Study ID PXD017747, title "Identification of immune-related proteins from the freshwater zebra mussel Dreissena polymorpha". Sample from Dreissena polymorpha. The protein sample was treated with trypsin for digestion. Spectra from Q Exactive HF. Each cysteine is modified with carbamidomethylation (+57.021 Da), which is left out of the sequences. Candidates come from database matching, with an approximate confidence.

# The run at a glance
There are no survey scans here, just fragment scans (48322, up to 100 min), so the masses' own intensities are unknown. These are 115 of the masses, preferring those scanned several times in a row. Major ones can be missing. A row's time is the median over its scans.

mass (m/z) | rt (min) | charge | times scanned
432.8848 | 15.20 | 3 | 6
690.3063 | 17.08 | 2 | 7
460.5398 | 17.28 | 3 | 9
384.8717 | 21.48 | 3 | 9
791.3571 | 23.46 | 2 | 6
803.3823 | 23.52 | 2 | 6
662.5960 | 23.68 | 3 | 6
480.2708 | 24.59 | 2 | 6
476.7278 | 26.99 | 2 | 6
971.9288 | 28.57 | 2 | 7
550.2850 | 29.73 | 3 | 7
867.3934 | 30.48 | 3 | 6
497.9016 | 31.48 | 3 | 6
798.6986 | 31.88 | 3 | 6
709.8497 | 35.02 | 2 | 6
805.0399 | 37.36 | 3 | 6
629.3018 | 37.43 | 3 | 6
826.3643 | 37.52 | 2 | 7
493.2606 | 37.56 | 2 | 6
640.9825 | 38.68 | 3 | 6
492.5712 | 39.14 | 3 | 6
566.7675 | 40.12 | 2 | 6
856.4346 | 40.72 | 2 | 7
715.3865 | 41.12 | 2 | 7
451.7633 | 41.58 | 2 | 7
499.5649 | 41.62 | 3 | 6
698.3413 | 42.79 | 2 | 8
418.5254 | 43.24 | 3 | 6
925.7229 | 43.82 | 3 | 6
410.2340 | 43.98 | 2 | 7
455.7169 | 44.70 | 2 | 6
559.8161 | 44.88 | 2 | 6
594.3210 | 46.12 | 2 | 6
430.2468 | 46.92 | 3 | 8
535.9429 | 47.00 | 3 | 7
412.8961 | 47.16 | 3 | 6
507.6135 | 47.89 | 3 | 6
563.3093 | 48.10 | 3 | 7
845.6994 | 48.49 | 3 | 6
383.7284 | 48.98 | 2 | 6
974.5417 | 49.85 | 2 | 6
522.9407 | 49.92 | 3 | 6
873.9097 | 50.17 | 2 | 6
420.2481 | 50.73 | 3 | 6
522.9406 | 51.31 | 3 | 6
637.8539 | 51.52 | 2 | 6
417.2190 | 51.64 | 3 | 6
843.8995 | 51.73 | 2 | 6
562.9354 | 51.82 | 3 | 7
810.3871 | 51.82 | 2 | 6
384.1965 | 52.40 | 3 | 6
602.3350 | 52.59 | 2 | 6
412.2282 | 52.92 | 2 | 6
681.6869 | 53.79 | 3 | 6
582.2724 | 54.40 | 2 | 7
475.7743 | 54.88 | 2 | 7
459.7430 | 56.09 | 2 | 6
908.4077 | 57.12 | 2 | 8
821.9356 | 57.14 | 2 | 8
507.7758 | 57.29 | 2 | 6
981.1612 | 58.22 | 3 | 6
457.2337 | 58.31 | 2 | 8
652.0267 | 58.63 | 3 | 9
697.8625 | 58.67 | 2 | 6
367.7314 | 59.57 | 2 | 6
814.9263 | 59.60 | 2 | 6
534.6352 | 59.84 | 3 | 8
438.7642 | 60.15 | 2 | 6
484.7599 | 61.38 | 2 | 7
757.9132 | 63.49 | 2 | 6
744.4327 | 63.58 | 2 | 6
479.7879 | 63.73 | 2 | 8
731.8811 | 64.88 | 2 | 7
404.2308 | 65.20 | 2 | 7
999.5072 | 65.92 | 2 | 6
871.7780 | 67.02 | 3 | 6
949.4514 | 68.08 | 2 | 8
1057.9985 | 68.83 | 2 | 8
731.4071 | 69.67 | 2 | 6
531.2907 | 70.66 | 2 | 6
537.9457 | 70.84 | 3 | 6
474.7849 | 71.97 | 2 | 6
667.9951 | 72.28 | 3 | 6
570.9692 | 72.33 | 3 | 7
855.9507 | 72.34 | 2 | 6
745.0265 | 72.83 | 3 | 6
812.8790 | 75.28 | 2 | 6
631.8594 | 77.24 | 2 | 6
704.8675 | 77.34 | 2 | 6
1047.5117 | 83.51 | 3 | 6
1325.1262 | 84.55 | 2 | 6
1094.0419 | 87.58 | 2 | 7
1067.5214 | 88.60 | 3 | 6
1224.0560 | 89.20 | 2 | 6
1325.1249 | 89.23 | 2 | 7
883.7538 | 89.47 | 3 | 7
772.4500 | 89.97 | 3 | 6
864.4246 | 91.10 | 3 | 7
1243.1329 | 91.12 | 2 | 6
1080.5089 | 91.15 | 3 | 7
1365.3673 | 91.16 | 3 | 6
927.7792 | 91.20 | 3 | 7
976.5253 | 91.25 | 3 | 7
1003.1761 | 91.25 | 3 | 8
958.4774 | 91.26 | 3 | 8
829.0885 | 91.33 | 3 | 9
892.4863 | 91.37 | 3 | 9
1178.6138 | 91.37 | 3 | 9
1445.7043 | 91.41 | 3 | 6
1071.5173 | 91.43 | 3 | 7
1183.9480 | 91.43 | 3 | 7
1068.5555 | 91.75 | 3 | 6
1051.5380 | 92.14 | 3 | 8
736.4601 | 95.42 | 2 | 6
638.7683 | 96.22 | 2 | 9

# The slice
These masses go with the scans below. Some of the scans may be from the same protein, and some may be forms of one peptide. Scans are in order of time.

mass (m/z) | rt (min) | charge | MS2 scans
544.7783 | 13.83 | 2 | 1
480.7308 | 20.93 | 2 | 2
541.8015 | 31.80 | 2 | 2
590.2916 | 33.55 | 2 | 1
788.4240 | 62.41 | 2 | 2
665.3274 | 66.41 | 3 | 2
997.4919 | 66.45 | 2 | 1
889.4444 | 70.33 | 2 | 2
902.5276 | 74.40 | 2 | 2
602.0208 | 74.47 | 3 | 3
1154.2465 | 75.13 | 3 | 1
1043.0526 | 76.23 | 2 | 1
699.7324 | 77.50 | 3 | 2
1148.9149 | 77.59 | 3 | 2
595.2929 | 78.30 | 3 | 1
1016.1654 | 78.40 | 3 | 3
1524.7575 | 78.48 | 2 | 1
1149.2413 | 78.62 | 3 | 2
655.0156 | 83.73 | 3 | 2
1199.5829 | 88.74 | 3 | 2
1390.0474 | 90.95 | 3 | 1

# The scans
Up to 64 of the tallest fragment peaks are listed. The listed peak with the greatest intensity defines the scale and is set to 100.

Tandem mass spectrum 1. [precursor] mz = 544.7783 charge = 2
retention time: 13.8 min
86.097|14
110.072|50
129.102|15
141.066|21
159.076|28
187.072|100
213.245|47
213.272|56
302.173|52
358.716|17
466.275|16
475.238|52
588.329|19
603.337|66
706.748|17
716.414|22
Best match: GEADIHYRK
Posterior probability: 98%
Source protein: Uncharacterized protein (DPMN_108715, A0A9D4K9F4)
Labelled peaks: 86.097 is L/I immonium; 110.072 is H immonium; 129.102 is y1-H2O; 159.076 is a2; 187.072 is b2; 302.173 is y4^2; 358.716 is y5^2; 466.275 is y3; 603.337 is y4; 716.414 is y5

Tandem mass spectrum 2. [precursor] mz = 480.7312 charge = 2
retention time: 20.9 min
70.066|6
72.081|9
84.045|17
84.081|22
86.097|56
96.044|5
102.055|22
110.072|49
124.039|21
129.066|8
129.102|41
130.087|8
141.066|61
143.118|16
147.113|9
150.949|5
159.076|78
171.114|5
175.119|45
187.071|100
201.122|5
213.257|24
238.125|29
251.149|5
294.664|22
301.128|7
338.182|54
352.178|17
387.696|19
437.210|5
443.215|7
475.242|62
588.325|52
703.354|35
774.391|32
Relative to scan 1, this peptide measures about 128.09 Da lighter. Shared peaks include that scan's b2. Moved by the same mass, divided by the ion's charge: scan 1's y3 to 338.182 (y2 here), y4 to 475.242 (y3 here), y5 to 588.325 (y4 here), y5^2 to 294.664 (y4^2 here).
Best match: GEADIHYR
Posterior probability: 99%
Source protein: Uncharacterized protein (DPMN_108715, A0A9D4K9F4)
Labelled peaks: 84.045 is E-H2O immonium; 86.097 is L/I immonium; 102.055 is E immonium; 110.072 is H immonium; 159.076 is a2; 175.119 is y1; 187.071 is b2; 251.149 is int(IH); 294.664 is y4^2; 301.128 is int(HY); 338.182 is y2; 352.178 is y5^2; 387.696 is y6^2; 443.215 is y7-H2O^2; 475.242 is y3; 588.325 is y4; 703.354 is y5; 774.391 is y6

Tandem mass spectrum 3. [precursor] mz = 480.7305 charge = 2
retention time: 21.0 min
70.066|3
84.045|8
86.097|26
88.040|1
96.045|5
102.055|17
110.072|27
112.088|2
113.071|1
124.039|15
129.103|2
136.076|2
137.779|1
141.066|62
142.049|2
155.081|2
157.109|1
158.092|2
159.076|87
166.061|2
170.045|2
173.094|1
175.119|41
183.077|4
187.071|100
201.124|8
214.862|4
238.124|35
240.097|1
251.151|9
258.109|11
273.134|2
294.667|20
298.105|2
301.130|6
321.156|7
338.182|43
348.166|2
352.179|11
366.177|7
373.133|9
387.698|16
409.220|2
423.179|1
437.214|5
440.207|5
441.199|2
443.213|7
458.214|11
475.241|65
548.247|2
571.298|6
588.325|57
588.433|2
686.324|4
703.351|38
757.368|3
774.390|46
The same precursor as scan 2 and at about the same time. The peaks in common include that scan's y2, y3, y4, y4^2, y5, y5^2, y6 and y6^2.
Best match: GEADIHYR
Posterior probability: 99%
Source protein: Uncharacterized protein (DPMN_108715, A0A9D4K9F4)
Labelled peaks: 84.045 is E-H2O immonium; 86.097 is L/I immonium; 88.040 is D immonium; 102.055 is E immonium; 110.072 is H immonium; 112.088 is R-NH3 immonium; 136.076 is Y immonium; 157.109 is y1-H2O; 158.092 is y1-NH3; 159.076 is a2; 175.119 is y1; 187.071 is b2; 240.097 is b3-H2O; 251.151 is int(IH); 258.109 is b3; 273.134 is int(HY-CO); 294.667 is y4^2; 301.130 is int(HY); 321.156 is y2-NH3; 338.182 is y2; 352.179 is y5^2; 366.177 is int(DIH); 373.133 is b4; 387.698 is y6^2; 437.214 is int(ADIH); 443.213 is y7-H2O^2; 458.214 is y3-NH3; 475.241 is y3; 571.298 is y4-NH3; 588.325 is y4; 686.324 is y5-NH3; 703.351 is y5; 757.368 is y6-NH3; 774.390 is y6

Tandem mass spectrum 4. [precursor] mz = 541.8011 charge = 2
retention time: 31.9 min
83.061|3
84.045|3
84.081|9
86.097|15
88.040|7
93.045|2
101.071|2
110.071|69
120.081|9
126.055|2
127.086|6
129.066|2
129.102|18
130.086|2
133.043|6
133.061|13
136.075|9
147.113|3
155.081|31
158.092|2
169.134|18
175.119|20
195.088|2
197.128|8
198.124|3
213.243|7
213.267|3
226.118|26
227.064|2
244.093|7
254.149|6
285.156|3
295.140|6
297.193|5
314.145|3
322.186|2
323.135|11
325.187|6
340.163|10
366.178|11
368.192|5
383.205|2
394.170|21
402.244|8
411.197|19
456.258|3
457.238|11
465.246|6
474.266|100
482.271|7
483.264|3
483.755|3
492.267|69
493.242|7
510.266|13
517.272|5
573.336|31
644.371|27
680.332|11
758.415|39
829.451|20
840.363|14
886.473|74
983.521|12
Best match: VPGANAVPTTR
Posterior probability: 99%
Source protein: Uncharacterized protein (DPMN_108715, A0A9D4K9F4)
Labelled peaks: 101.071 is int(GA-CO); 127.086 is int(PG-CO); 129.066 is int(GA); 155.081 is int(PG); 158.092 is y1-NH3; 169.134 is a2; 175.119 is y1; 197.128 is b2; 226.118 is int(PGA); 254.149 is b3; 285.156 is int(NAV); 297.193 is a4; 314.145 is int(GANA); 325.187 is b4; 340.163 is int(PGAN); 411.197 is int(PGANA); 456.258 is y4-H2O; 457.238 is y4-NH3; 474.266 is y4; 482.271 is a6; 483.264 is y10-H2O^2; 483.755 is y10-NH3^2; 492.267 is y10^2; 493.242 is b6-NH3; 510.266 is b6; 573.336 is y5; 644.371 is y6; 758.415 is y7; 829.451 is y8; 886.473 is y9; 983.521 is y10

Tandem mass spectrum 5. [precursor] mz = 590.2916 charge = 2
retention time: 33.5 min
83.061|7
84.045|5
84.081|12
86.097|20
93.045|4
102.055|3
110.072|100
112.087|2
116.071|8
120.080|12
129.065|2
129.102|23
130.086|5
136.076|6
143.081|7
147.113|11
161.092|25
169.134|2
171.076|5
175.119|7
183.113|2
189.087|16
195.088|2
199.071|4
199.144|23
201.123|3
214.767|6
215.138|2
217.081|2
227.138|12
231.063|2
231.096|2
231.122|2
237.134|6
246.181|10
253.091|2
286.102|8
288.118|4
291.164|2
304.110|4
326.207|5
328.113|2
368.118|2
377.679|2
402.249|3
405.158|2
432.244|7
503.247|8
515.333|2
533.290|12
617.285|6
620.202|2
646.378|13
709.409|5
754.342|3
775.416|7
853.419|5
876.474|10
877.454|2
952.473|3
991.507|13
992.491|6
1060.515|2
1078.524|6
Best match: TSDTELTGKVE
Posterior probability: 99%
Source protein: a variant or close relative of Uncharacterized protein (DPMN_108715, A0A9D4K9F4)
Labelled peaks: 84.045 is E-H2O immonium; 84.081 is K-NH3 immonium; 86.097 is L/I immonium; 102.055 is E immonium; 161.092 is a2; 171.076 is b2-H2O; 189.087 is b2; 286.102 is b3-H2O; 304.110 is b3; 405.158 is b4; 432.244 is y4; 533.290 is y5; 646.378 is y6; 775.416 is y7; 876.474 is y8; 991.507 is y9; 1060.515 is y10-H2O; 1078.524 is y10

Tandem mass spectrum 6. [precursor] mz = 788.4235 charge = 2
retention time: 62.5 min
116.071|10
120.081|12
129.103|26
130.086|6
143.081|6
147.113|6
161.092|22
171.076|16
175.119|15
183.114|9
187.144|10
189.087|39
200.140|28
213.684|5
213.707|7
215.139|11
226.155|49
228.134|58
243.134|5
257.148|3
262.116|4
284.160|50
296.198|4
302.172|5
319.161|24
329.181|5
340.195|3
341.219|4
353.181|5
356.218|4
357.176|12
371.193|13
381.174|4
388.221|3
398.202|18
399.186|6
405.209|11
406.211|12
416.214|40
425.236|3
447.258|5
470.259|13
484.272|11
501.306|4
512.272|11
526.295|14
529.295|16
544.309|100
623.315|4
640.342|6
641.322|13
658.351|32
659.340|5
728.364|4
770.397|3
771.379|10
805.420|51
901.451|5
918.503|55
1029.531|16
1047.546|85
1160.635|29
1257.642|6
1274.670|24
Best match: STLNIEIFNPKGDK
Posterior probability: 99%
Source protein: Uncharacterized protein (DPMN_108715, A0A9D4K9F4)
Labelled peaks: 120.081 is F immonium; 129.103 is y1-H2O; 130.086 is y1-NH3; 147.113 is y1; 161.092 is a2; 171.076 is b2-H2O; 187.144 is int(TL-CO); 189.087 is b2; 200.140 is int(LN-CO); 215.139 is int(TL); 226.155 is int(PK); 228.134 is int(LN); 243.134 is int(IE); 284.160 is b3-H2O; 302.172 is b3; 319.161 is y3; 329.181 is int(TLN); 340.195 is int(NPK); 341.219 is int(LNI); 356.218 is int(IEI); 357.176 is int(NIE); 388.221 is a4; 398.202 is b4-H2O; 399.186 is b4-NH3; 416.214 is b4; 447.258 is y4; 470.259 is int(LNIE); 501.306 is a5; 512.272 is b5-NH3; 526.295 is y5-H2O; 529.295 is b5; 544.309 is y5; 641.322 is b6-NH3; 658.351 is b6; 805.420 is y7; 918.503 is b8; 1029.531 is y9-H2O; 1047.546 is y9; 1160.635 is y10; 1257.642 is y11-NH3; 1274.670 is y11

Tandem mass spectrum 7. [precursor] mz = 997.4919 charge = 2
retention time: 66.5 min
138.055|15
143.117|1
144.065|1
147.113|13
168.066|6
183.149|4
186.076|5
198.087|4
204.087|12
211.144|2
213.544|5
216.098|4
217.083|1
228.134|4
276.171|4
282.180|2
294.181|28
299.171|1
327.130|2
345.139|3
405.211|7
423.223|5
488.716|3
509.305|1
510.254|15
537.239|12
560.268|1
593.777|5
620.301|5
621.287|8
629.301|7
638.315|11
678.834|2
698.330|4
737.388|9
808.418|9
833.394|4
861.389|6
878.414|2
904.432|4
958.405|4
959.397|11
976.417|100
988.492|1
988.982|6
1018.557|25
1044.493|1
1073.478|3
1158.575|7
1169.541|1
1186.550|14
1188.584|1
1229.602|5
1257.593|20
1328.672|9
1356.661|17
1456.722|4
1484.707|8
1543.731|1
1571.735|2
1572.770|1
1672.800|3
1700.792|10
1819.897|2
Best match: RYSSGFYDPIAVQSEFK
Posterior probability: 90%
Source protein: Uncharacterized protein (DPMN_108715, A0A9D4K9F4)
Labelled peaks: 147.113 is y1; 183.149 is int(PI-CO); 198.087 is int(QS-H2O); 211.144 is int(PI); 216.098 is int(QS); 217.083 is int(SE); 228.134 is int(VQ); 276.171 is y2-H2O; 282.180 is int(PIA); 294.181 is y2; 299.171 is int(AVQ); 327.130 is int(QSE-H2O); 345.139 is int(QSE); 405.211 is y3-H2O; 423.223 is y3; 488.716 is b8^2; 509.305 is int(PIAVQ); 510.254 is y4; 537.239 is b9^2; 593.777 is b10^2; 620.301 is y5-H2O; 621.287 is y5-NH3; 629.301 is b11^2; 638.315 is y5; 678.834 is b12^2; 698.330 is b6; 737.388 is y6; 808.418 is y7; 833.394 is a7; 861.389 is b7; 958.405 is b8-H2O; 959.397 is b8-NH3; 976.417 is b8; 988.492 is prec-H2O^2; 988.982 is prec-NH3^2; 1018.557 is y9; 1073.478 is b9; 1169.541 is b10-NH3; 1186.550 is b10; 1229.602 is a11; 1257.593 is b11; 1328.672 is a12; 1356.661 is b12; 1456.722 is a13; 1484.707 is b13; 1571.735 is b14; 1672.800 is a15; 1700.792 is b15

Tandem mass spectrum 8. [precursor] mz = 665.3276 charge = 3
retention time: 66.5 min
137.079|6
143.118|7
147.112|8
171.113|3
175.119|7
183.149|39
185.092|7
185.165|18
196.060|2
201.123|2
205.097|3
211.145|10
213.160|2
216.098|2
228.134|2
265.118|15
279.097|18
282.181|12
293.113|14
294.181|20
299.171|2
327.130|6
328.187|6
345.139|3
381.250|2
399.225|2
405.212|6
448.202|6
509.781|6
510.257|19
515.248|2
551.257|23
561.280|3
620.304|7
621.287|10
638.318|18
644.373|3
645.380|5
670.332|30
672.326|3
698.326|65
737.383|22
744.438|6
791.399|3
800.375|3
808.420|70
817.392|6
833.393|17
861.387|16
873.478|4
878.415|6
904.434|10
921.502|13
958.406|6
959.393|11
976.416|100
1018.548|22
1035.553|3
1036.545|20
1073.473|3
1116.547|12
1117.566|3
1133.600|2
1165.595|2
Same neutral mass as scan 7, in a different charge state and at about the same time. Shared peaks include scan 7's b9, y1, y2, y4, y5, y6, y7 and y9.
Best match: RYSSGFYDPIAVQSEFK
Posterior probability: 99%
Source protein: Uncharacterized protein (DPMN_108715, A0A9D4K9F4)
Labelled peaks: 143.118 is int(AV-CO); 147.112 is y1; 171.113 is int(AV); 183.149 is int(PI-CO); 205.097 is int(GF); 211.145 is int(PI); 216.098 is int(QS); 228.134 is int(VQ); 279.097 is int(YD); 282.181 is int(PIA); 294.181 is y2; 299.171 is int(AVQ); 327.130 is int(QSE-H2O); 345.139 is int(QSE); 381.250 is int(PIAV); 405.212 is y3-H2O; 509.781 is y9^2; 510.257 is y4; 551.257 is b5; 620.304 is y5-H2O; 621.287 is y5-NH3; 638.318 is y5; 670.332 is a6; 698.326 is b6; 737.383 is y6; 791.399 is y7-NH3; 808.420 is y7; 833.393 is a7; 861.387 is b7; 921.502 is y8; 958.406 is b8-H2O; 959.393 is b8-NH3; 976.416 is b8; 1018.548 is y9; 1073.473 is b9; 1116.547 is y10-NH3; 1133.600 is y10

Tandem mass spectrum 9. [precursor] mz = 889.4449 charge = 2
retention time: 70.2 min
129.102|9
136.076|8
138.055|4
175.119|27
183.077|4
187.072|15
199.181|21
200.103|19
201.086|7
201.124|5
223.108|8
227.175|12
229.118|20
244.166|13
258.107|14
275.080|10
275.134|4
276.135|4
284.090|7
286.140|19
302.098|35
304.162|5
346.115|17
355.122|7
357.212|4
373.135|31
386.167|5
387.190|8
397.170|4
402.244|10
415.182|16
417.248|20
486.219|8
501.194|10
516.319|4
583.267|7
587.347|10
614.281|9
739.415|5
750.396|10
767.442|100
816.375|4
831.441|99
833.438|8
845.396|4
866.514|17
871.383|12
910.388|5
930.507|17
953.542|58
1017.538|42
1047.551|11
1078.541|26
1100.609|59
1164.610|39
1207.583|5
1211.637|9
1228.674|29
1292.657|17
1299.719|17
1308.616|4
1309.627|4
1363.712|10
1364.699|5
Best match: IDGEAQFSVPM(+15.99)AVIER
Posterior probability: 99%
Source protein: Uncharacterized protein (DPMN_108715, A0A9D4K9F4)
Labelled peaks: 175.119 is y1; 201.124 is a2; 229.118 is b2; 258.107 is int(GEA); 284.090 is int(DGE-H2O); 286.140 is b3; 302.098 is int(DGE); 304.162 is y2; 373.135 is int(DGEA); 386.167 is int(GEAQ); 387.190 is a4; 397.170 is b4-H2O; 415.182 is b4; 417.248 is y3; 486.219 is b5; 516.319 is y4; 587.347 is y5; 614.281 is b6; 767.442 is y7-CH4SO; 831.441 is y7; 866.514 is y8-CH4SO; 930.507 is y8; 953.542 is y9-CH4SO; 1017.538 is y9; 1100.609 is y10-CH4SO; 1164.610 is y10; 1228.674 is y11-CH4SO; 1292.657 is y11; 1363.712 is y12

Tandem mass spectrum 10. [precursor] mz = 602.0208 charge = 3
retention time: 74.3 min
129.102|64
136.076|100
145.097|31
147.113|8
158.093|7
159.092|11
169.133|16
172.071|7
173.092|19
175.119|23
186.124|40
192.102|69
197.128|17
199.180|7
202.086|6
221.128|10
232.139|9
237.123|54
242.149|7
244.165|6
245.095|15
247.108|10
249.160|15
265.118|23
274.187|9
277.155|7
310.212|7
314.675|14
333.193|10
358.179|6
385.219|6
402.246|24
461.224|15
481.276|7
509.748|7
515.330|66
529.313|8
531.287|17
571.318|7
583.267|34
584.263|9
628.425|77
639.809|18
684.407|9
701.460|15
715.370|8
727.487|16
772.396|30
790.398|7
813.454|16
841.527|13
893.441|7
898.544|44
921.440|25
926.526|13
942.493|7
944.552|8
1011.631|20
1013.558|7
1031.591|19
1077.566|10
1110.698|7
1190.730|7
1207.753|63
Best match: YTFGKPVIGNVLLQVR
Posterior probability: 99%
Source protein: Uncharacterized protein (DPMN_108715, A0A9D4K9F4)
Labelled peaks: 136.076 is Y immonium; 158.093 is y1-NH3; 169.133 is int(PV-CO); 172.071 is int(GN); 175.119 is y1; 186.124 is int(GK); 197.128 is int(PV); 237.123 is a2; 242.149 is int(LQ); 247.108 is b2-H2O; 265.118 is b2; 274.187 is y2; 310.212 is int(PVI); 333.193 is int(FGK); 385.219 is y3-NH3; 402.246 is y3; 481.276 is int(PVIGN); 515.330 is y4; 727.487 is y6; 841.527 is y7; 898.544 is y8; 1011.631 is y9; 1077.566 is b10; 1110.698 is y10; 1190.730 is y11-NH3; 1207.753 is y11

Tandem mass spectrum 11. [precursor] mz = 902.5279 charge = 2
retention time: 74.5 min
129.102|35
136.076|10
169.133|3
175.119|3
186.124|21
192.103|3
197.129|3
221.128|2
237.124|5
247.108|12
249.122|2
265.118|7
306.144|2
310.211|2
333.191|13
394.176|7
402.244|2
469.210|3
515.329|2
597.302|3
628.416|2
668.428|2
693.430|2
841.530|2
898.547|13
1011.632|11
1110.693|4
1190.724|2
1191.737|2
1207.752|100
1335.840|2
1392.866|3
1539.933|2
Same neutral mass as scan 10, at another charge and at about the same time. The peaks in common include that scan's y1, y3, y4, y7, y8, y9, y10 and y11.
Best match: YTFGKPVIGNVLLQVR
Posterior probability: 99%
Source protein: Uncharacterized protein (DPMN_108715, A0A9D4K9F4)
Labelled peaks: 136.076 is Y immonium; 169.133 is int(PV-CO); 175.119 is y1; 186.124 is int(GK); 197.129 is int(PV); 221.128 is int(TF-CO); 237.124 is a2; 247.108 is b2-H2O; 249.122 is int(TF); 265.118 is b2; 306.144 is int(TFG); 310.211 is int(PVI); 333.191 is int(FGK); 394.176 is b3-H2O; 402.244 is y3; 469.210 is b4; 515.329 is y4; 597.302 is b5; 628.416 is y5; 668.428 is y12^2; 841.530 is y7; 898.547 is y8; 1011.632 is y9; 1110.693 is y10; 1190.724 is y11-NH3; 1191.737 is y11-NH3 13C; 1207.752 is y11; 1335.840 is y12; 1392.866 is y13; 1539.933 is y14

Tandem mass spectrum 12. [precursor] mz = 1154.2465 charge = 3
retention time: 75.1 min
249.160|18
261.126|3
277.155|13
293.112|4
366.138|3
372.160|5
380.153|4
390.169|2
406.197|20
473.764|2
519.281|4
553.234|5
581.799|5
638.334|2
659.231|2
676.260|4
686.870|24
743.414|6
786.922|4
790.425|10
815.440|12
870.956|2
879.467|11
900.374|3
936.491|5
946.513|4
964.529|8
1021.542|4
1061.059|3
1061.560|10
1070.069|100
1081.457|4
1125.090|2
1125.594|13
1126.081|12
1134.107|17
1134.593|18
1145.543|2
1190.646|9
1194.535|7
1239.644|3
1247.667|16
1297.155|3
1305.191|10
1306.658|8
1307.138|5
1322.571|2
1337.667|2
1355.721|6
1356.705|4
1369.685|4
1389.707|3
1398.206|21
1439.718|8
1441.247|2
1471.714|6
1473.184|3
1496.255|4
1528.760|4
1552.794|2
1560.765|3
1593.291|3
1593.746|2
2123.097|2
Best match: IYELM(+15.99)GEDNLQPNGIQGSLPLSERPALGNYR
Posterior probability: 99%
Source protein: Uncharacterized protein (DPMN_108715, A0A9D4K9F4)
Labelled peaks: 249.160 is a2; 261.126 is int(LM(+15.99)); 277.155 is b2; 293.112 is int(YE); 372.160 is int(ELM(+15.99)-H2O); 390.169 is int(ELM(+15.99)); 406.197 is b3; 473.764 is y8^2; 519.281 is b4; 553.234 is int(YELM(+15.99)); 581.799 is y10^2; 638.334 is y11^2; 686.870 is y12^2; 743.414 is y13^2; 786.922 is y14^2; 790.425 is y7; 815.440 is y15^2; 870.956 is y16-NH3^2; 879.467 is y16^2; 946.513 is y8; 964.529 is y18^2; 1021.542 is y19^2; 1061.059 is y20-H2O^2; 1061.560 is y20-NH3^2; 1070.069 is y20^2; 1081.457 is b9; 1125.090 is y21-H2O^2; 1125.594 is y21-NH3^2; 1134.107 is y21^2; 1190.646 is y22^2; 1194.535 is b10; 1247.667 is y23^2; 1305.191 is y24^2; 1322.571 is b11; 1355.721 is y12-NH3; 1369.685 is y25^2; 1389.707 is y26-NH3^2; 1398.206 is y26^2; 1439.718 is y27-CH4SO^2; 1471.714 is y27^2; 1496.255 is b28-H2O^2

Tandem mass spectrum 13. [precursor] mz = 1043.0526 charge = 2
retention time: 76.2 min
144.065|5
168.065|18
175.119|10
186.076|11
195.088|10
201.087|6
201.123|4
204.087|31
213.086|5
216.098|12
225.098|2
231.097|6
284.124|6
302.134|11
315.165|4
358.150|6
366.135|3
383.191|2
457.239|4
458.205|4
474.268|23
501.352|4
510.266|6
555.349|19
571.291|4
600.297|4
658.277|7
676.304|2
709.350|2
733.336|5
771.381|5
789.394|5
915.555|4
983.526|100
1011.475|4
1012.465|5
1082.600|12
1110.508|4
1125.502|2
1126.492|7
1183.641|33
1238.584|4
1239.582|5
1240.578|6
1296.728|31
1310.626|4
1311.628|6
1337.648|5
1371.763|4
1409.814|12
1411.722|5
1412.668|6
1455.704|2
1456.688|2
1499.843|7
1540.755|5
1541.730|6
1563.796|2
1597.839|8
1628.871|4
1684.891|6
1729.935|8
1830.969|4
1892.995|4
Relative to scan 4, this peptide measures about 1002.50 Da heavier. The peaks in common include that scan's y1, y4 and y10.
Best match: AETVSGMILTVPGANAVPTTR
Posterior probability: 99%
Source protein: Uncharacterized protein (DPMN_108715, A0A9D4K9F4)
Labelled peaks: 175.119 is y1; 201.087 is b2; 201.123 is int(TV); 213.086 is int(ET-H2O); 231.097 is int(ET); 284.124 is b3-H2O; 302.134 is b3; 383.191 is b4-H2O; 457.239 is y4-NH3; 474.268 is y4; 510.266 is int(PGANAV); 676.304 is b7; 983.526 is y10; 1082.600 is y11; 1183.641 is y12; 1296.728 is y13; 1409.814 is y14; 1684.891 is y17; 1892.995 is b20-H2O

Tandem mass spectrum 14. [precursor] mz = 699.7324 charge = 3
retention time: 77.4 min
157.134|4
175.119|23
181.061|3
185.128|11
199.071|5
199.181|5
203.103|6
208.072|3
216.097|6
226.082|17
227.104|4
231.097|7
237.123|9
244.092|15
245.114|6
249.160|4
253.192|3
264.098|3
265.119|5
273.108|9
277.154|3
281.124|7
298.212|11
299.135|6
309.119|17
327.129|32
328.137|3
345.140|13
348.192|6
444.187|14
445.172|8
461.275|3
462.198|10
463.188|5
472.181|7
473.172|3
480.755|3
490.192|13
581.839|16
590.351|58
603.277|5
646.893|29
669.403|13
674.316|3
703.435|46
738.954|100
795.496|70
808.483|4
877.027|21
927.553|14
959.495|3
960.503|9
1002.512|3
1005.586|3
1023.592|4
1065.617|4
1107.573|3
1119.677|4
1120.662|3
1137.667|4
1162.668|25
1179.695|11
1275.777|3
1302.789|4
Best match: ENTYLALIPGTVRPGNILR
Posterior probability: 99%
Source protein: Uncharacterized protein (DPMN_108715, A0A9D4K9F4)
Labelled peaks: 157.134 is int(LA-CO); 175.119 is y1; 185.128 is int(LA); 216.097 is a2; 226.082 is b2-H2O; 237.123 is int(TY-CO); 244.092 is b2; 249.160 is int(YL-CO); 265.119 is int(TY); 277.154 is int(YL); 298.212 is int(LAL); 327.129 is b3-H2O; 345.140 is b3; 348.192 is int(YLA); 461.275 is int(YLAL); 490.192 is b4-H2O; 581.839 is y11-NH3^2; 590.351 is y11^2; 603.277 is b5-H2O; 646.893 is y12^2; 669.403 is y6; 674.316 is b6-H2O; 703.435 is y13^2; 738.954 is y14^2; 795.496 is y15^2; 808.483 is y7-NH3; 877.027 is y16^2; 927.553 is y17^2; 1065.617 is y10-NH3; 1162.668 is y11-NH3; 1179.695 is y11

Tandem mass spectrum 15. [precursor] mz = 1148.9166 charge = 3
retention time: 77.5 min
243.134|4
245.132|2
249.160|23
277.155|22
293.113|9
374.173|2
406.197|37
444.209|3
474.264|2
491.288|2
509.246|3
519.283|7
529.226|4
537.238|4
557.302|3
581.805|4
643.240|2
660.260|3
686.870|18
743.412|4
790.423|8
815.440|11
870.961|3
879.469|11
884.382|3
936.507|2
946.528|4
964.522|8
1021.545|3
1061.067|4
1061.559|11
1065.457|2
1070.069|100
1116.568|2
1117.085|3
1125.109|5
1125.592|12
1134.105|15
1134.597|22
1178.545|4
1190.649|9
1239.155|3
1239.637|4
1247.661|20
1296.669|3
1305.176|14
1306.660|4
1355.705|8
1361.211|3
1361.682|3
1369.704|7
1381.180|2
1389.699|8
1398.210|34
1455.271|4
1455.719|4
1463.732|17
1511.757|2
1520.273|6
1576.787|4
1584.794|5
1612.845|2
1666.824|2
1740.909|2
Against scan 12, the neutral mass is about 15.99 Da lighter. Shared peaks include that scan's y19^2, y20^2, y21^2, y22^2, y23^2, y24^2, y25^2 and y26^2. Shifted by that mass, divided by the ion's charge: scan 12's b9 to 1065.457, b10 to 1178.545, y27^2 to 1463.732.
Best match: IYELMGEDNLQPNGIQGSLPLSERPALGNYR
Posterior probability: 99%
Source protein: Uncharacterized protein (DPMN_108715, A0A9D4K9F4)
Labelled peaks: 243.134 is int(EL); 245.132 is int(LM); 249.160 is a2; 277.155 is b2; 293.113 is int(YE); 374.173 is int(ELM); 406.197 is b3; 491.288 is a4; 509.246 is y4; 519.283 is b4; 537.238 is int(YELM); 581.805 is y10^2; 686.870 is y12^2; 743.412 is y13^2; 790.423 is y7; 815.440 is y15^2; 870.961 is y16-NH3^2; 879.469 is y16^2; 946.528 is y8; 964.522 is y18^2; 1021.545 is y19^2; 1061.067 is y20-H2O^2; 1061.559 is y20-NH3^2; 1065.457 is b9; 1070.069 is y20^2; 1125.592 is y21-NH3^2; 1134.105 is y21^2; 1134.597 is y21^2 13C; 1178.545 is b10; 1190.649 is y22^2; 1239.155 is y23-NH3^2; 1247.661 is y23^2; 1296.669 is y24-NH3^2; 1305.176 is y24^2; 1355.705 is y12-NH3; 1369.704 is y25^2; 1389.699 is y26-NH3^2; 1398.210 is y26^2; 1463.732 is y27^2; 1511.757 is y28-NH3^2; 1520.273 is y28^2; 1584.794 is y29^2; 1612.845 is y15-NH3; 1740.909 is y16-NH3

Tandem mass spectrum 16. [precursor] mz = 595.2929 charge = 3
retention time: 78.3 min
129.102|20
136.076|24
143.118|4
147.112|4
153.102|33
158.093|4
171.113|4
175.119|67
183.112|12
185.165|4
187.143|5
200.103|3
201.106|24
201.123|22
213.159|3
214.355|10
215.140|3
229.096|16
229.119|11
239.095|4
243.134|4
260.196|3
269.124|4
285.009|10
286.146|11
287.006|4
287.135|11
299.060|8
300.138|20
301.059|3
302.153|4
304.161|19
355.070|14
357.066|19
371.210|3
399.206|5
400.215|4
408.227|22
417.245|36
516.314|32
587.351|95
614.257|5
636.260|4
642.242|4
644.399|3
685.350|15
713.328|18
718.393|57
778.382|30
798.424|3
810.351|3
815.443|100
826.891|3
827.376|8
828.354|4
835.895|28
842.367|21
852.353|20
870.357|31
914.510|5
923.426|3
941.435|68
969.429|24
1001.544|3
Relative to scan 9, this peptide measures about 5.98 Da heavier. Recurring here: that scan's b2, y1, y2, y3, y4 and y5.
Best match: IDGEAQFSVPMAVIER + a sodium ion in place of a proton (+21.982 Da) (site open)
Posterior probability: 90%
Source protein: Uncharacterized protein (DPMN_108715, A0A9D4K9F4)
Labelled peaks: 143.118 is int(AV-CO); 158.093 is y1-NH3; 171.113 is int(AV); 175.119 is y1; 185.165 is int(VI-CO); 200.103 is int(AQ); 201.123 is a2; 213.159 is int(VI); 215.140 is int(IE-CO); 229.119 is b2; 243.134 is int(IE); 287.135 is y2-NH3; 300.138 is int(PMA); 302.153 is int(MAV); 304.161 is y2; 399.206 is int(VPMA); 400.215 is y3-NH3; 408.227 is y7^2; 417.245 is y3; 516.314 is y4; 587.351 is y5; 636.260 is b6; 718.393 is y6; 778.382 is y14^2; 798.424 is y7-NH3; 815.443 is y7; 826.891 is y15-H2O^2; 827.376 is y15-NH3^2; 835.895 is y15^2; 842.367 is a8; 852.353 is b8-H2O; 870.357 is b8; 914.510 is y8; 941.435 is a9; 969.429 is b9; 1001.544 is y9

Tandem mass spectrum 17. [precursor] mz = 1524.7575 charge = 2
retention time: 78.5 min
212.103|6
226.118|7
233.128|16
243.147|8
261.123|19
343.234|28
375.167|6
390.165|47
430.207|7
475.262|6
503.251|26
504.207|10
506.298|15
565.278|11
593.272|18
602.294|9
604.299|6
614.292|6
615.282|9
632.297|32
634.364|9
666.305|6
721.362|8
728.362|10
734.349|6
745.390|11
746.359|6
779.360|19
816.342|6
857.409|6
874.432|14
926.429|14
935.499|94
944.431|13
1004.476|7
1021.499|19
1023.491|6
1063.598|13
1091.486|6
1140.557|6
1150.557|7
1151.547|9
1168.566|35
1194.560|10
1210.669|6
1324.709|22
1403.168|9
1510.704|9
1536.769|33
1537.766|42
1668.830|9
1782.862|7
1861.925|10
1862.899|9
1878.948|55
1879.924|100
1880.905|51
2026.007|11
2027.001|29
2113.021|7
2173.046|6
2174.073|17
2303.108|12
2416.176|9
Best match: KNPYEIEFFPNMPDN(+0.98)FKPGFGAYPVK at M+1
Posterior probability: 90%
Source protein: Uncharacterized protein (DPMN_108715, A0A9D4K9F4)
Labelled peaks: 212.103 is int(NP); 226.118 is b2-NH3; 233.128 is int(PY-CO); 243.147 is b2; 261.123 is int(PY); 343.234 is y3; 375.167 is int(NPY); 390.165 is int(PYE); 430.207 is int(PGFGA); 503.251 is b4; 504.207 is int(NPYE); 506.298 is y4; 593.272 is int(PGFGAY); 614.292 is b5-H2O; 615.282 is b5-NH3; 632.297 is b5; 634.364 is y6; 728.362 is b6-NH3; 745.390 is b6; 779.360 is int(PYEIEF); 857.409 is b7-NH3; 874.432 is b7; 935.499 is y9; 1004.476 is b8-NH3; 1021.499 is b8; 1063.598 is y10; 1150.557 is b9-H2O; 1151.547 is b9-NH3; 1168.566 is b9; 1210.669 is y11; 1403.168 is y24^2; 1510.704 is b12; 1537.766 is y14; 1668.830 is y15; 1782.862 is y16; 1861.925 is y17-H2O; 1862.899 is y17-NH3; 1879.924 is y17; 2027.001 is y18; 2174.073 is y19; 2303.108 is y20; 2416.176 is y21

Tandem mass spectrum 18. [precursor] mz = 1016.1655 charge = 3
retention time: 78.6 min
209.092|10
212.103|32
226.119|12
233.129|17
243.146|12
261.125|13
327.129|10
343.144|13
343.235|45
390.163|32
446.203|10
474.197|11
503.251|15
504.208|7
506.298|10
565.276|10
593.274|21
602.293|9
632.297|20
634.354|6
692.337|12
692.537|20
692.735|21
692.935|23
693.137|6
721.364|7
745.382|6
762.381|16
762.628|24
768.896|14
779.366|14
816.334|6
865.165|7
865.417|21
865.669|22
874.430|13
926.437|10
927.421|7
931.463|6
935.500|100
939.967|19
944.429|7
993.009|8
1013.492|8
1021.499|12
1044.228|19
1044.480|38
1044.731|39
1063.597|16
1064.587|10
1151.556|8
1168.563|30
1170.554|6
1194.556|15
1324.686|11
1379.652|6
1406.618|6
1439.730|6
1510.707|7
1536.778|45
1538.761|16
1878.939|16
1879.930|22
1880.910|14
Best match: KNPYEIEFFPNMPDNFKPGFGAYPVK
Posterior probability: 99%
Source protein: Uncharacterized protein (DPMN_108715, A0A9D4K9F4)
Labelled peaks: 212.103 is int(NP); 226.119 is b2-NH3; 233.129 is int(PY-CO); 243.146 is b2; 261.125 is int(PY); 327.129 is int(PDN); 343.144 is int(PNM); 343.235 is y3; 390.163 is int(PYE); 474.197 is int(PDNF); 503.251 is int(PYEI); 504.208 is int(NPYE); 506.298 is y4; 593.274 is int(PGFGAY); 602.293 is int(PDNFK); 632.297 is b5; 634.354 is y6; 745.382 is b6; 768.896 is y14^2; 779.366 is int(PYEIEF); 874.430 is b7; 931.463 is y17-NH3^2; 935.500 is y9; 939.967 is y17^2; 1013.492 is y18^2; 1021.499 is b8; 1063.597 is y10; 1151.556 is y20^2; 1168.563 is b9; 1324.686 is y12; 1379.652 is b11; 1439.730 is y13; 1510.707 is b12; 1536.778 is y14; 1878.939 is y17; 1879.930 is y17 13C

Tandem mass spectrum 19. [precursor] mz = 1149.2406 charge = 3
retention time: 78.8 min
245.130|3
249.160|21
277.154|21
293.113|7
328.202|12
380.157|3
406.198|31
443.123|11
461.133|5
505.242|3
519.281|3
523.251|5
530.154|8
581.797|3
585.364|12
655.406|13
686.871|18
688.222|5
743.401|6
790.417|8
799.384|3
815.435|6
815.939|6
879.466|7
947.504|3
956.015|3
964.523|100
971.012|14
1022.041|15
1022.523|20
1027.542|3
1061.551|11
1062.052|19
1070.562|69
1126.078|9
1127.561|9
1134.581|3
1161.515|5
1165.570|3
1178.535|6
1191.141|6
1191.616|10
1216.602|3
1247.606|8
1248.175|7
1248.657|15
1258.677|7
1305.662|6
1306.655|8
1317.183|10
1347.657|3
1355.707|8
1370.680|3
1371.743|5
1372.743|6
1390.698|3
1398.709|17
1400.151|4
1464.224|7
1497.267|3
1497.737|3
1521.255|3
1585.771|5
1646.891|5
Compared with scan 15, this peptide measures about 0.97 Da heavier. Recurring here: scan 15's b10, y7, y10^2, y12^2, y13^2, y15^2, y16^2 and y18^2. Moved by the same mass, divided by the ion's charge: scan 15's y19^2 to 1022.041, y20^2 to 1070.562, y21^2 to 1134.581, y22^2 to 1191.141, y24^2 to 1305.662.
Best match: IYELMGEDNLQPN(+0.98)GIQGSLPLSERPALGNYR
Posterior probability: 99%
Source protein: Uncharacterized protein (DPMN_108715, A0A9D4K9F4)
Labelled peaks: 245.130 is int(LM); 249.160 is a2; 277.154 is b2; 293.113 is int(YE); 406.198 is b3; 519.281 is b4; 581.797 is y10^2; 686.871 is y12^2; 743.401 is y13^2; 790.417 is y7; 815.435 is y15^2; 815.939 is y15^2 13C; 879.466 is y16^2; 956.015 is y18-NH3^2; 964.523 is y18^2; 1022.041 is y19^2; 1061.551 is y20-H2O^2; 1062.052 is y20-NH3^2; 1070.562 is y20^2; 1126.078 is y21-NH3^2; 1134.581 is y21^2; 1161.515 is b10-NH3; 1178.535 is b10; 1191.141 is y22^2; 1248.175 is y23^2; 1258.677 is y11-NH3; 1305.662 is y24^2; 1355.707 is y12-NH3; 1372.743 is y12; 1398.709 is y26^2; 1464.224 is y27^2; 1497.737 is b28^2

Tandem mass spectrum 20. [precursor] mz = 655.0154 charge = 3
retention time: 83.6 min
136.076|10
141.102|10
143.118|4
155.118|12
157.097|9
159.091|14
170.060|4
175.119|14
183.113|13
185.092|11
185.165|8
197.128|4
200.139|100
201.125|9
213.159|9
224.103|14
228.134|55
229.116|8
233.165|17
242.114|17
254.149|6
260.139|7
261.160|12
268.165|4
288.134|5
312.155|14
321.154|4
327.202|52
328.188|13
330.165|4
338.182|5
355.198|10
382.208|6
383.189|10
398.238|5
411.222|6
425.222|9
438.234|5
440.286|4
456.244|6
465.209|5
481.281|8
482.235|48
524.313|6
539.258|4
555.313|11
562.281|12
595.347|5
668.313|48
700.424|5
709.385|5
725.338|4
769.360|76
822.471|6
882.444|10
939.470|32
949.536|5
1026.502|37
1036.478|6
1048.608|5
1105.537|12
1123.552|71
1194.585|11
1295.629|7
Best match: NIVLDLTAPSGITWGSYR
Posterior probability: 99%
Source protein: Uncharacterized protein (DPMN_108715, A0A9D4K9F4)
Labelled peaks: 136.076 is Y immonium; 157.097 is int(PS-CO); 159.091 is W immonium; 175.119 is y1; 185.092 is int(PS); 185.165 is int(IV-CO); 200.139 is a2; 201.125 is int(LD-CO); 213.159 is int(IV); 224.103 is int(PSG-H2O); 228.134 is b2; 229.116 is int(LD); 242.114 is int(PSG); 260.139 is int(TW-CO); 288.134 is int(TW); 312.155 is int(DLT-H2O); 321.154 is y2-NH3; 327.202 is b3; 328.188 is int(VLD); 330.165 is int(DLT); 338.182 is y2; 355.198 is int(PSGI); 440.286 is b4; 456.244 is int(PSGIT); 465.209 is y4-NH3; 482.235 is y4; 555.313 is b5; 562.281 is y10^2; 668.313 is y5; 769.360 is y6; 822.471 is b8-H2O; 882.444 is y7; 939.470 is y8; 1026.502 is y9; 1105.537 is y10-H2O; 1123.552 is y10; 1194.585 is y11; 1295.629 is y12

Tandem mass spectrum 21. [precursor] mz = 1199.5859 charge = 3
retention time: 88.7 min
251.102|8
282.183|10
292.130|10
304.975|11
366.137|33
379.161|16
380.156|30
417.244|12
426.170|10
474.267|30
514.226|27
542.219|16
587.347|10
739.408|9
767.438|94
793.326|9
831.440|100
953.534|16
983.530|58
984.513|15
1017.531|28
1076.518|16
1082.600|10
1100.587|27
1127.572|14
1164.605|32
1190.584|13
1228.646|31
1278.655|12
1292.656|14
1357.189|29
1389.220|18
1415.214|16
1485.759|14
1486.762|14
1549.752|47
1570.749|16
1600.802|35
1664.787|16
Against scan 9, this peptide measures about 1818.86 Da heavier. Recurring here: scan 9's y3, y5, y7, y9, y10 and y11.
Best match: YSSGFYDPIAVQSEFKIDGEAQFSVPM(+15.99)AVIER
Posterior probability: 90%
Source protein: Uncharacterized protein (DPMN_108715, A0A9D4K9F4)
Labelled peaks: 251.102 is b2; 292.130 is int(SGF); 379.161 is int(SSGF); 417.244 is y3; 514.226 is a5; 542.219 is b5; 587.347 is y5; 767.438 is y7-CH4SO; 831.440 is y7; 953.534 is y9-CH4SO; 1017.531 is y9; 1164.605 is y10; 1190.584 is y21-NH3^2; 1292.656 is y11; 1389.220 is y25^2; 1485.759 is y14-CH4SO; 1486.762 is y14-CH4SO 13C; 1549.752 is y14; 1664.787 is y15

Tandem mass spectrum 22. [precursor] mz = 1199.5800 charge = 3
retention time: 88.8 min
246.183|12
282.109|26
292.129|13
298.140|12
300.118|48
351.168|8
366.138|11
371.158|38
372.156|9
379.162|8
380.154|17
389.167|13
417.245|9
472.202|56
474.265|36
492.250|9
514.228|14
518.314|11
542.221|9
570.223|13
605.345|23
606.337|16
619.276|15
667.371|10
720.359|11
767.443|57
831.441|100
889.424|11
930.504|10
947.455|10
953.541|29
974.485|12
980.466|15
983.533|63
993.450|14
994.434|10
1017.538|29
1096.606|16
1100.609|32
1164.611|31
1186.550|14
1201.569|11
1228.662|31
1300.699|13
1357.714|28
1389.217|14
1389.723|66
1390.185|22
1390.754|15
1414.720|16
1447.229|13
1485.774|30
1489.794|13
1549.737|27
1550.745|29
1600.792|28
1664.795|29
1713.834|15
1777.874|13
The same precursor as scan 21 and at about the same time. The peaks in common include scan 21's b5, y3, y7, y9, y10, y14, y15 and y25^2.
Best match: YSSGFYDPIAVQSEFKIDGEAQFSVPM(+15.99)AVIER
Posterior probability: 90%
Source protein: Uncharacterized protein (DPMN_108715, A0A9D4K9F4)
Labelled peaks: 292.129 is int(SGF); 379.162 is int(SSGF); 417.245 is y3; 514.228 is a5; 542.221 is b5; 767.443 is y7-CH4SO; 831.441 is y7; 930.504 is y8; 953.541 is y9-CH4SO; 1017.538 is y9; 1100.609 is y10-CH4SO; 1164.611 is y10; 1228.662 is y11-CH4SO; 1389.217 is y25^2; 1485.774 is y14-CH4SO; 1549.737 is y14; 1550.745 is y14 13C; 1600.792 is y15-CH4SO; 1664.795 is y15; 1777.874 is y16

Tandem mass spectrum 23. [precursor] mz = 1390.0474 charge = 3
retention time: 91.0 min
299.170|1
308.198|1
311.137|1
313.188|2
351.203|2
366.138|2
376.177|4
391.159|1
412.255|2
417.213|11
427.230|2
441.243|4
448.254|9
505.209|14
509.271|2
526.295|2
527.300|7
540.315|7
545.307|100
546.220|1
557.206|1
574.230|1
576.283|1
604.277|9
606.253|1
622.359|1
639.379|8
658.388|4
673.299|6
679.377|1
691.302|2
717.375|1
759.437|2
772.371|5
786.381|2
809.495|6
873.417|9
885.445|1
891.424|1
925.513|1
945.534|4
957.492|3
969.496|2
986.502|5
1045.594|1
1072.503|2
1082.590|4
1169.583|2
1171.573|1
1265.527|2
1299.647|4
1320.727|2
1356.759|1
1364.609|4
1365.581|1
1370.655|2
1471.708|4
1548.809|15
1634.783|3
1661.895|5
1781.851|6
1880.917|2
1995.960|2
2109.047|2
Best match: IQAQVVGLDSASESQNFEVLEYVLPMFEVSVTIPPFGK
Posterior probability: 90%
Source protein: Uncharacterized protein (DPMN_108715, A0A9D4K9F4)
Labelled peaks: 299.170 is int(AQV); 308.198 is int(IPP); 313.188 is b3; 351.203 is y3; 391.159 is int(NFE); 427.230 is int(QAQV); 441.243 is b4; 448.254 is y4; 505.209 is int(PMFE); 540.315 is b5; 545.307 is y5; 604.277 is int(PMFEV); 622.359 is b6-NH3; 639.379 is b6; 658.388 is y6; 679.377 is b7-NH3; 717.375 is y13-H2O^2; 759.437 is y7; 809.495 is b8; 945.534 is y9; 1082.590 is b11; 1320.727 is y12; 1548.809 is y14; 1661.895 is y15

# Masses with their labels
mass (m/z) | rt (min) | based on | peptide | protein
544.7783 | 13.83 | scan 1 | GEADIHYRK | Uncharacterized protein (A0A9D4K9F4)
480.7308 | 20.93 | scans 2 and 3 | GEADIHYR | Uncharacterized protein (A0A9D4K9F4)
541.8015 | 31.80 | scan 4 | VPGANAVPTTR | Uncharacterized protein (A0A9D4K9F4)
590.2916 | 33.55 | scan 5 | TSDTELTGKVE | a variant or close relative of Uncharacterized protein (A0A9D4K9F4)
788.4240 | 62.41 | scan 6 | STLNIEIFNPKGDK | Uncharacterized protein (A0A9D4K9F4)
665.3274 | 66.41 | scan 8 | RYSSGFYDPIAVQSEFK | Uncharacterized protein (A0A9D4K9F4)
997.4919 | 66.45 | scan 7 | RYSSGFYDPIAVQSEFK | Uncharacterized protein (A0A9D4K9F4)
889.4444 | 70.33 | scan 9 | IDGEAQFSVPM(+15.99)AVIER | Uncharacterized protein (A0A9D4K9F4)
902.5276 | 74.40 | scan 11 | YTFGKPVIGNVLLQVR | Uncharacterized protein (A0A9D4K9F4)
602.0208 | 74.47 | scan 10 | YTFGKPVIGNVLLQVR | Uncharacterized protein (A0A9D4K9F4)
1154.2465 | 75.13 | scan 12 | IYELM(+15.99)GEDNLQPNGIQGSLPLSERPALGNYR | Uncharacterized protein (A0A9D4K9F4)
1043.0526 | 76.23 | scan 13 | AETVSGMILTVPGANAVPTTR | Uncharacterized protein (A0A9D4K9F4)
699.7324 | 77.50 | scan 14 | ENTYLALIPGTVRPGNILR | Uncharacterized protein (A0A9D4K9F4)
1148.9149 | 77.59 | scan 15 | IYELMGEDNLQPNGIQGSLPLSERPALGNYR | Uncharacterized protein (A0A9D4K9F4)
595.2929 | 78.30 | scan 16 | IDGEAQFSVPMAVIER with a sodium ion in place of a proton (+21.982 Da); the site is not settled | Uncharacterized protein (A0A9D4K9F4)
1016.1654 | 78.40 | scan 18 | KNPYEIEFFPNMPDNFKPGFGAYPVK | Uncharacterized protein (A0A9D4K9F4)
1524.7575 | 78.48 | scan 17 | KNPYEIEFFPNMPDN(+0.98)FKPGFGAYPVK at M+1 | Uncharacterized protein (A0A9D4K9F4)
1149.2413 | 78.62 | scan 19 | IYELMGEDNLQPN(+0.98)GIQGSLPLSERPALGNYR | Uncharacterized protein (A0A9D4K9F4)
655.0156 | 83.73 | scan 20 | NIVLDLTAPSGITWGSYR | Uncharacterized protein (A0A9D4K9F4)
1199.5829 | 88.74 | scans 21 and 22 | YSSGFYDPIAVQSEFKIDGEAQFSVPM(+15.99)AVIER | Uncharacterized protein (A0A9D4K9F4)
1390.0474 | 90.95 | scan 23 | IQAQVVGLDSASESQNFEVLEYVLPMFEVSVTIPPFGK | Uncharacterized protein (A0A9D4K9F4)

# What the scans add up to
- Scans 1, 2, 3, 4, 5, 6, 7, 8, 9, 10, 11, 12, 13, 14, 15, 16, 17, 18, 19, 20, 21, 22 and 23: 15 peptides of Uncharacterized protein (DPMN_108715, A0A9D4K9F4) or of its close relatives.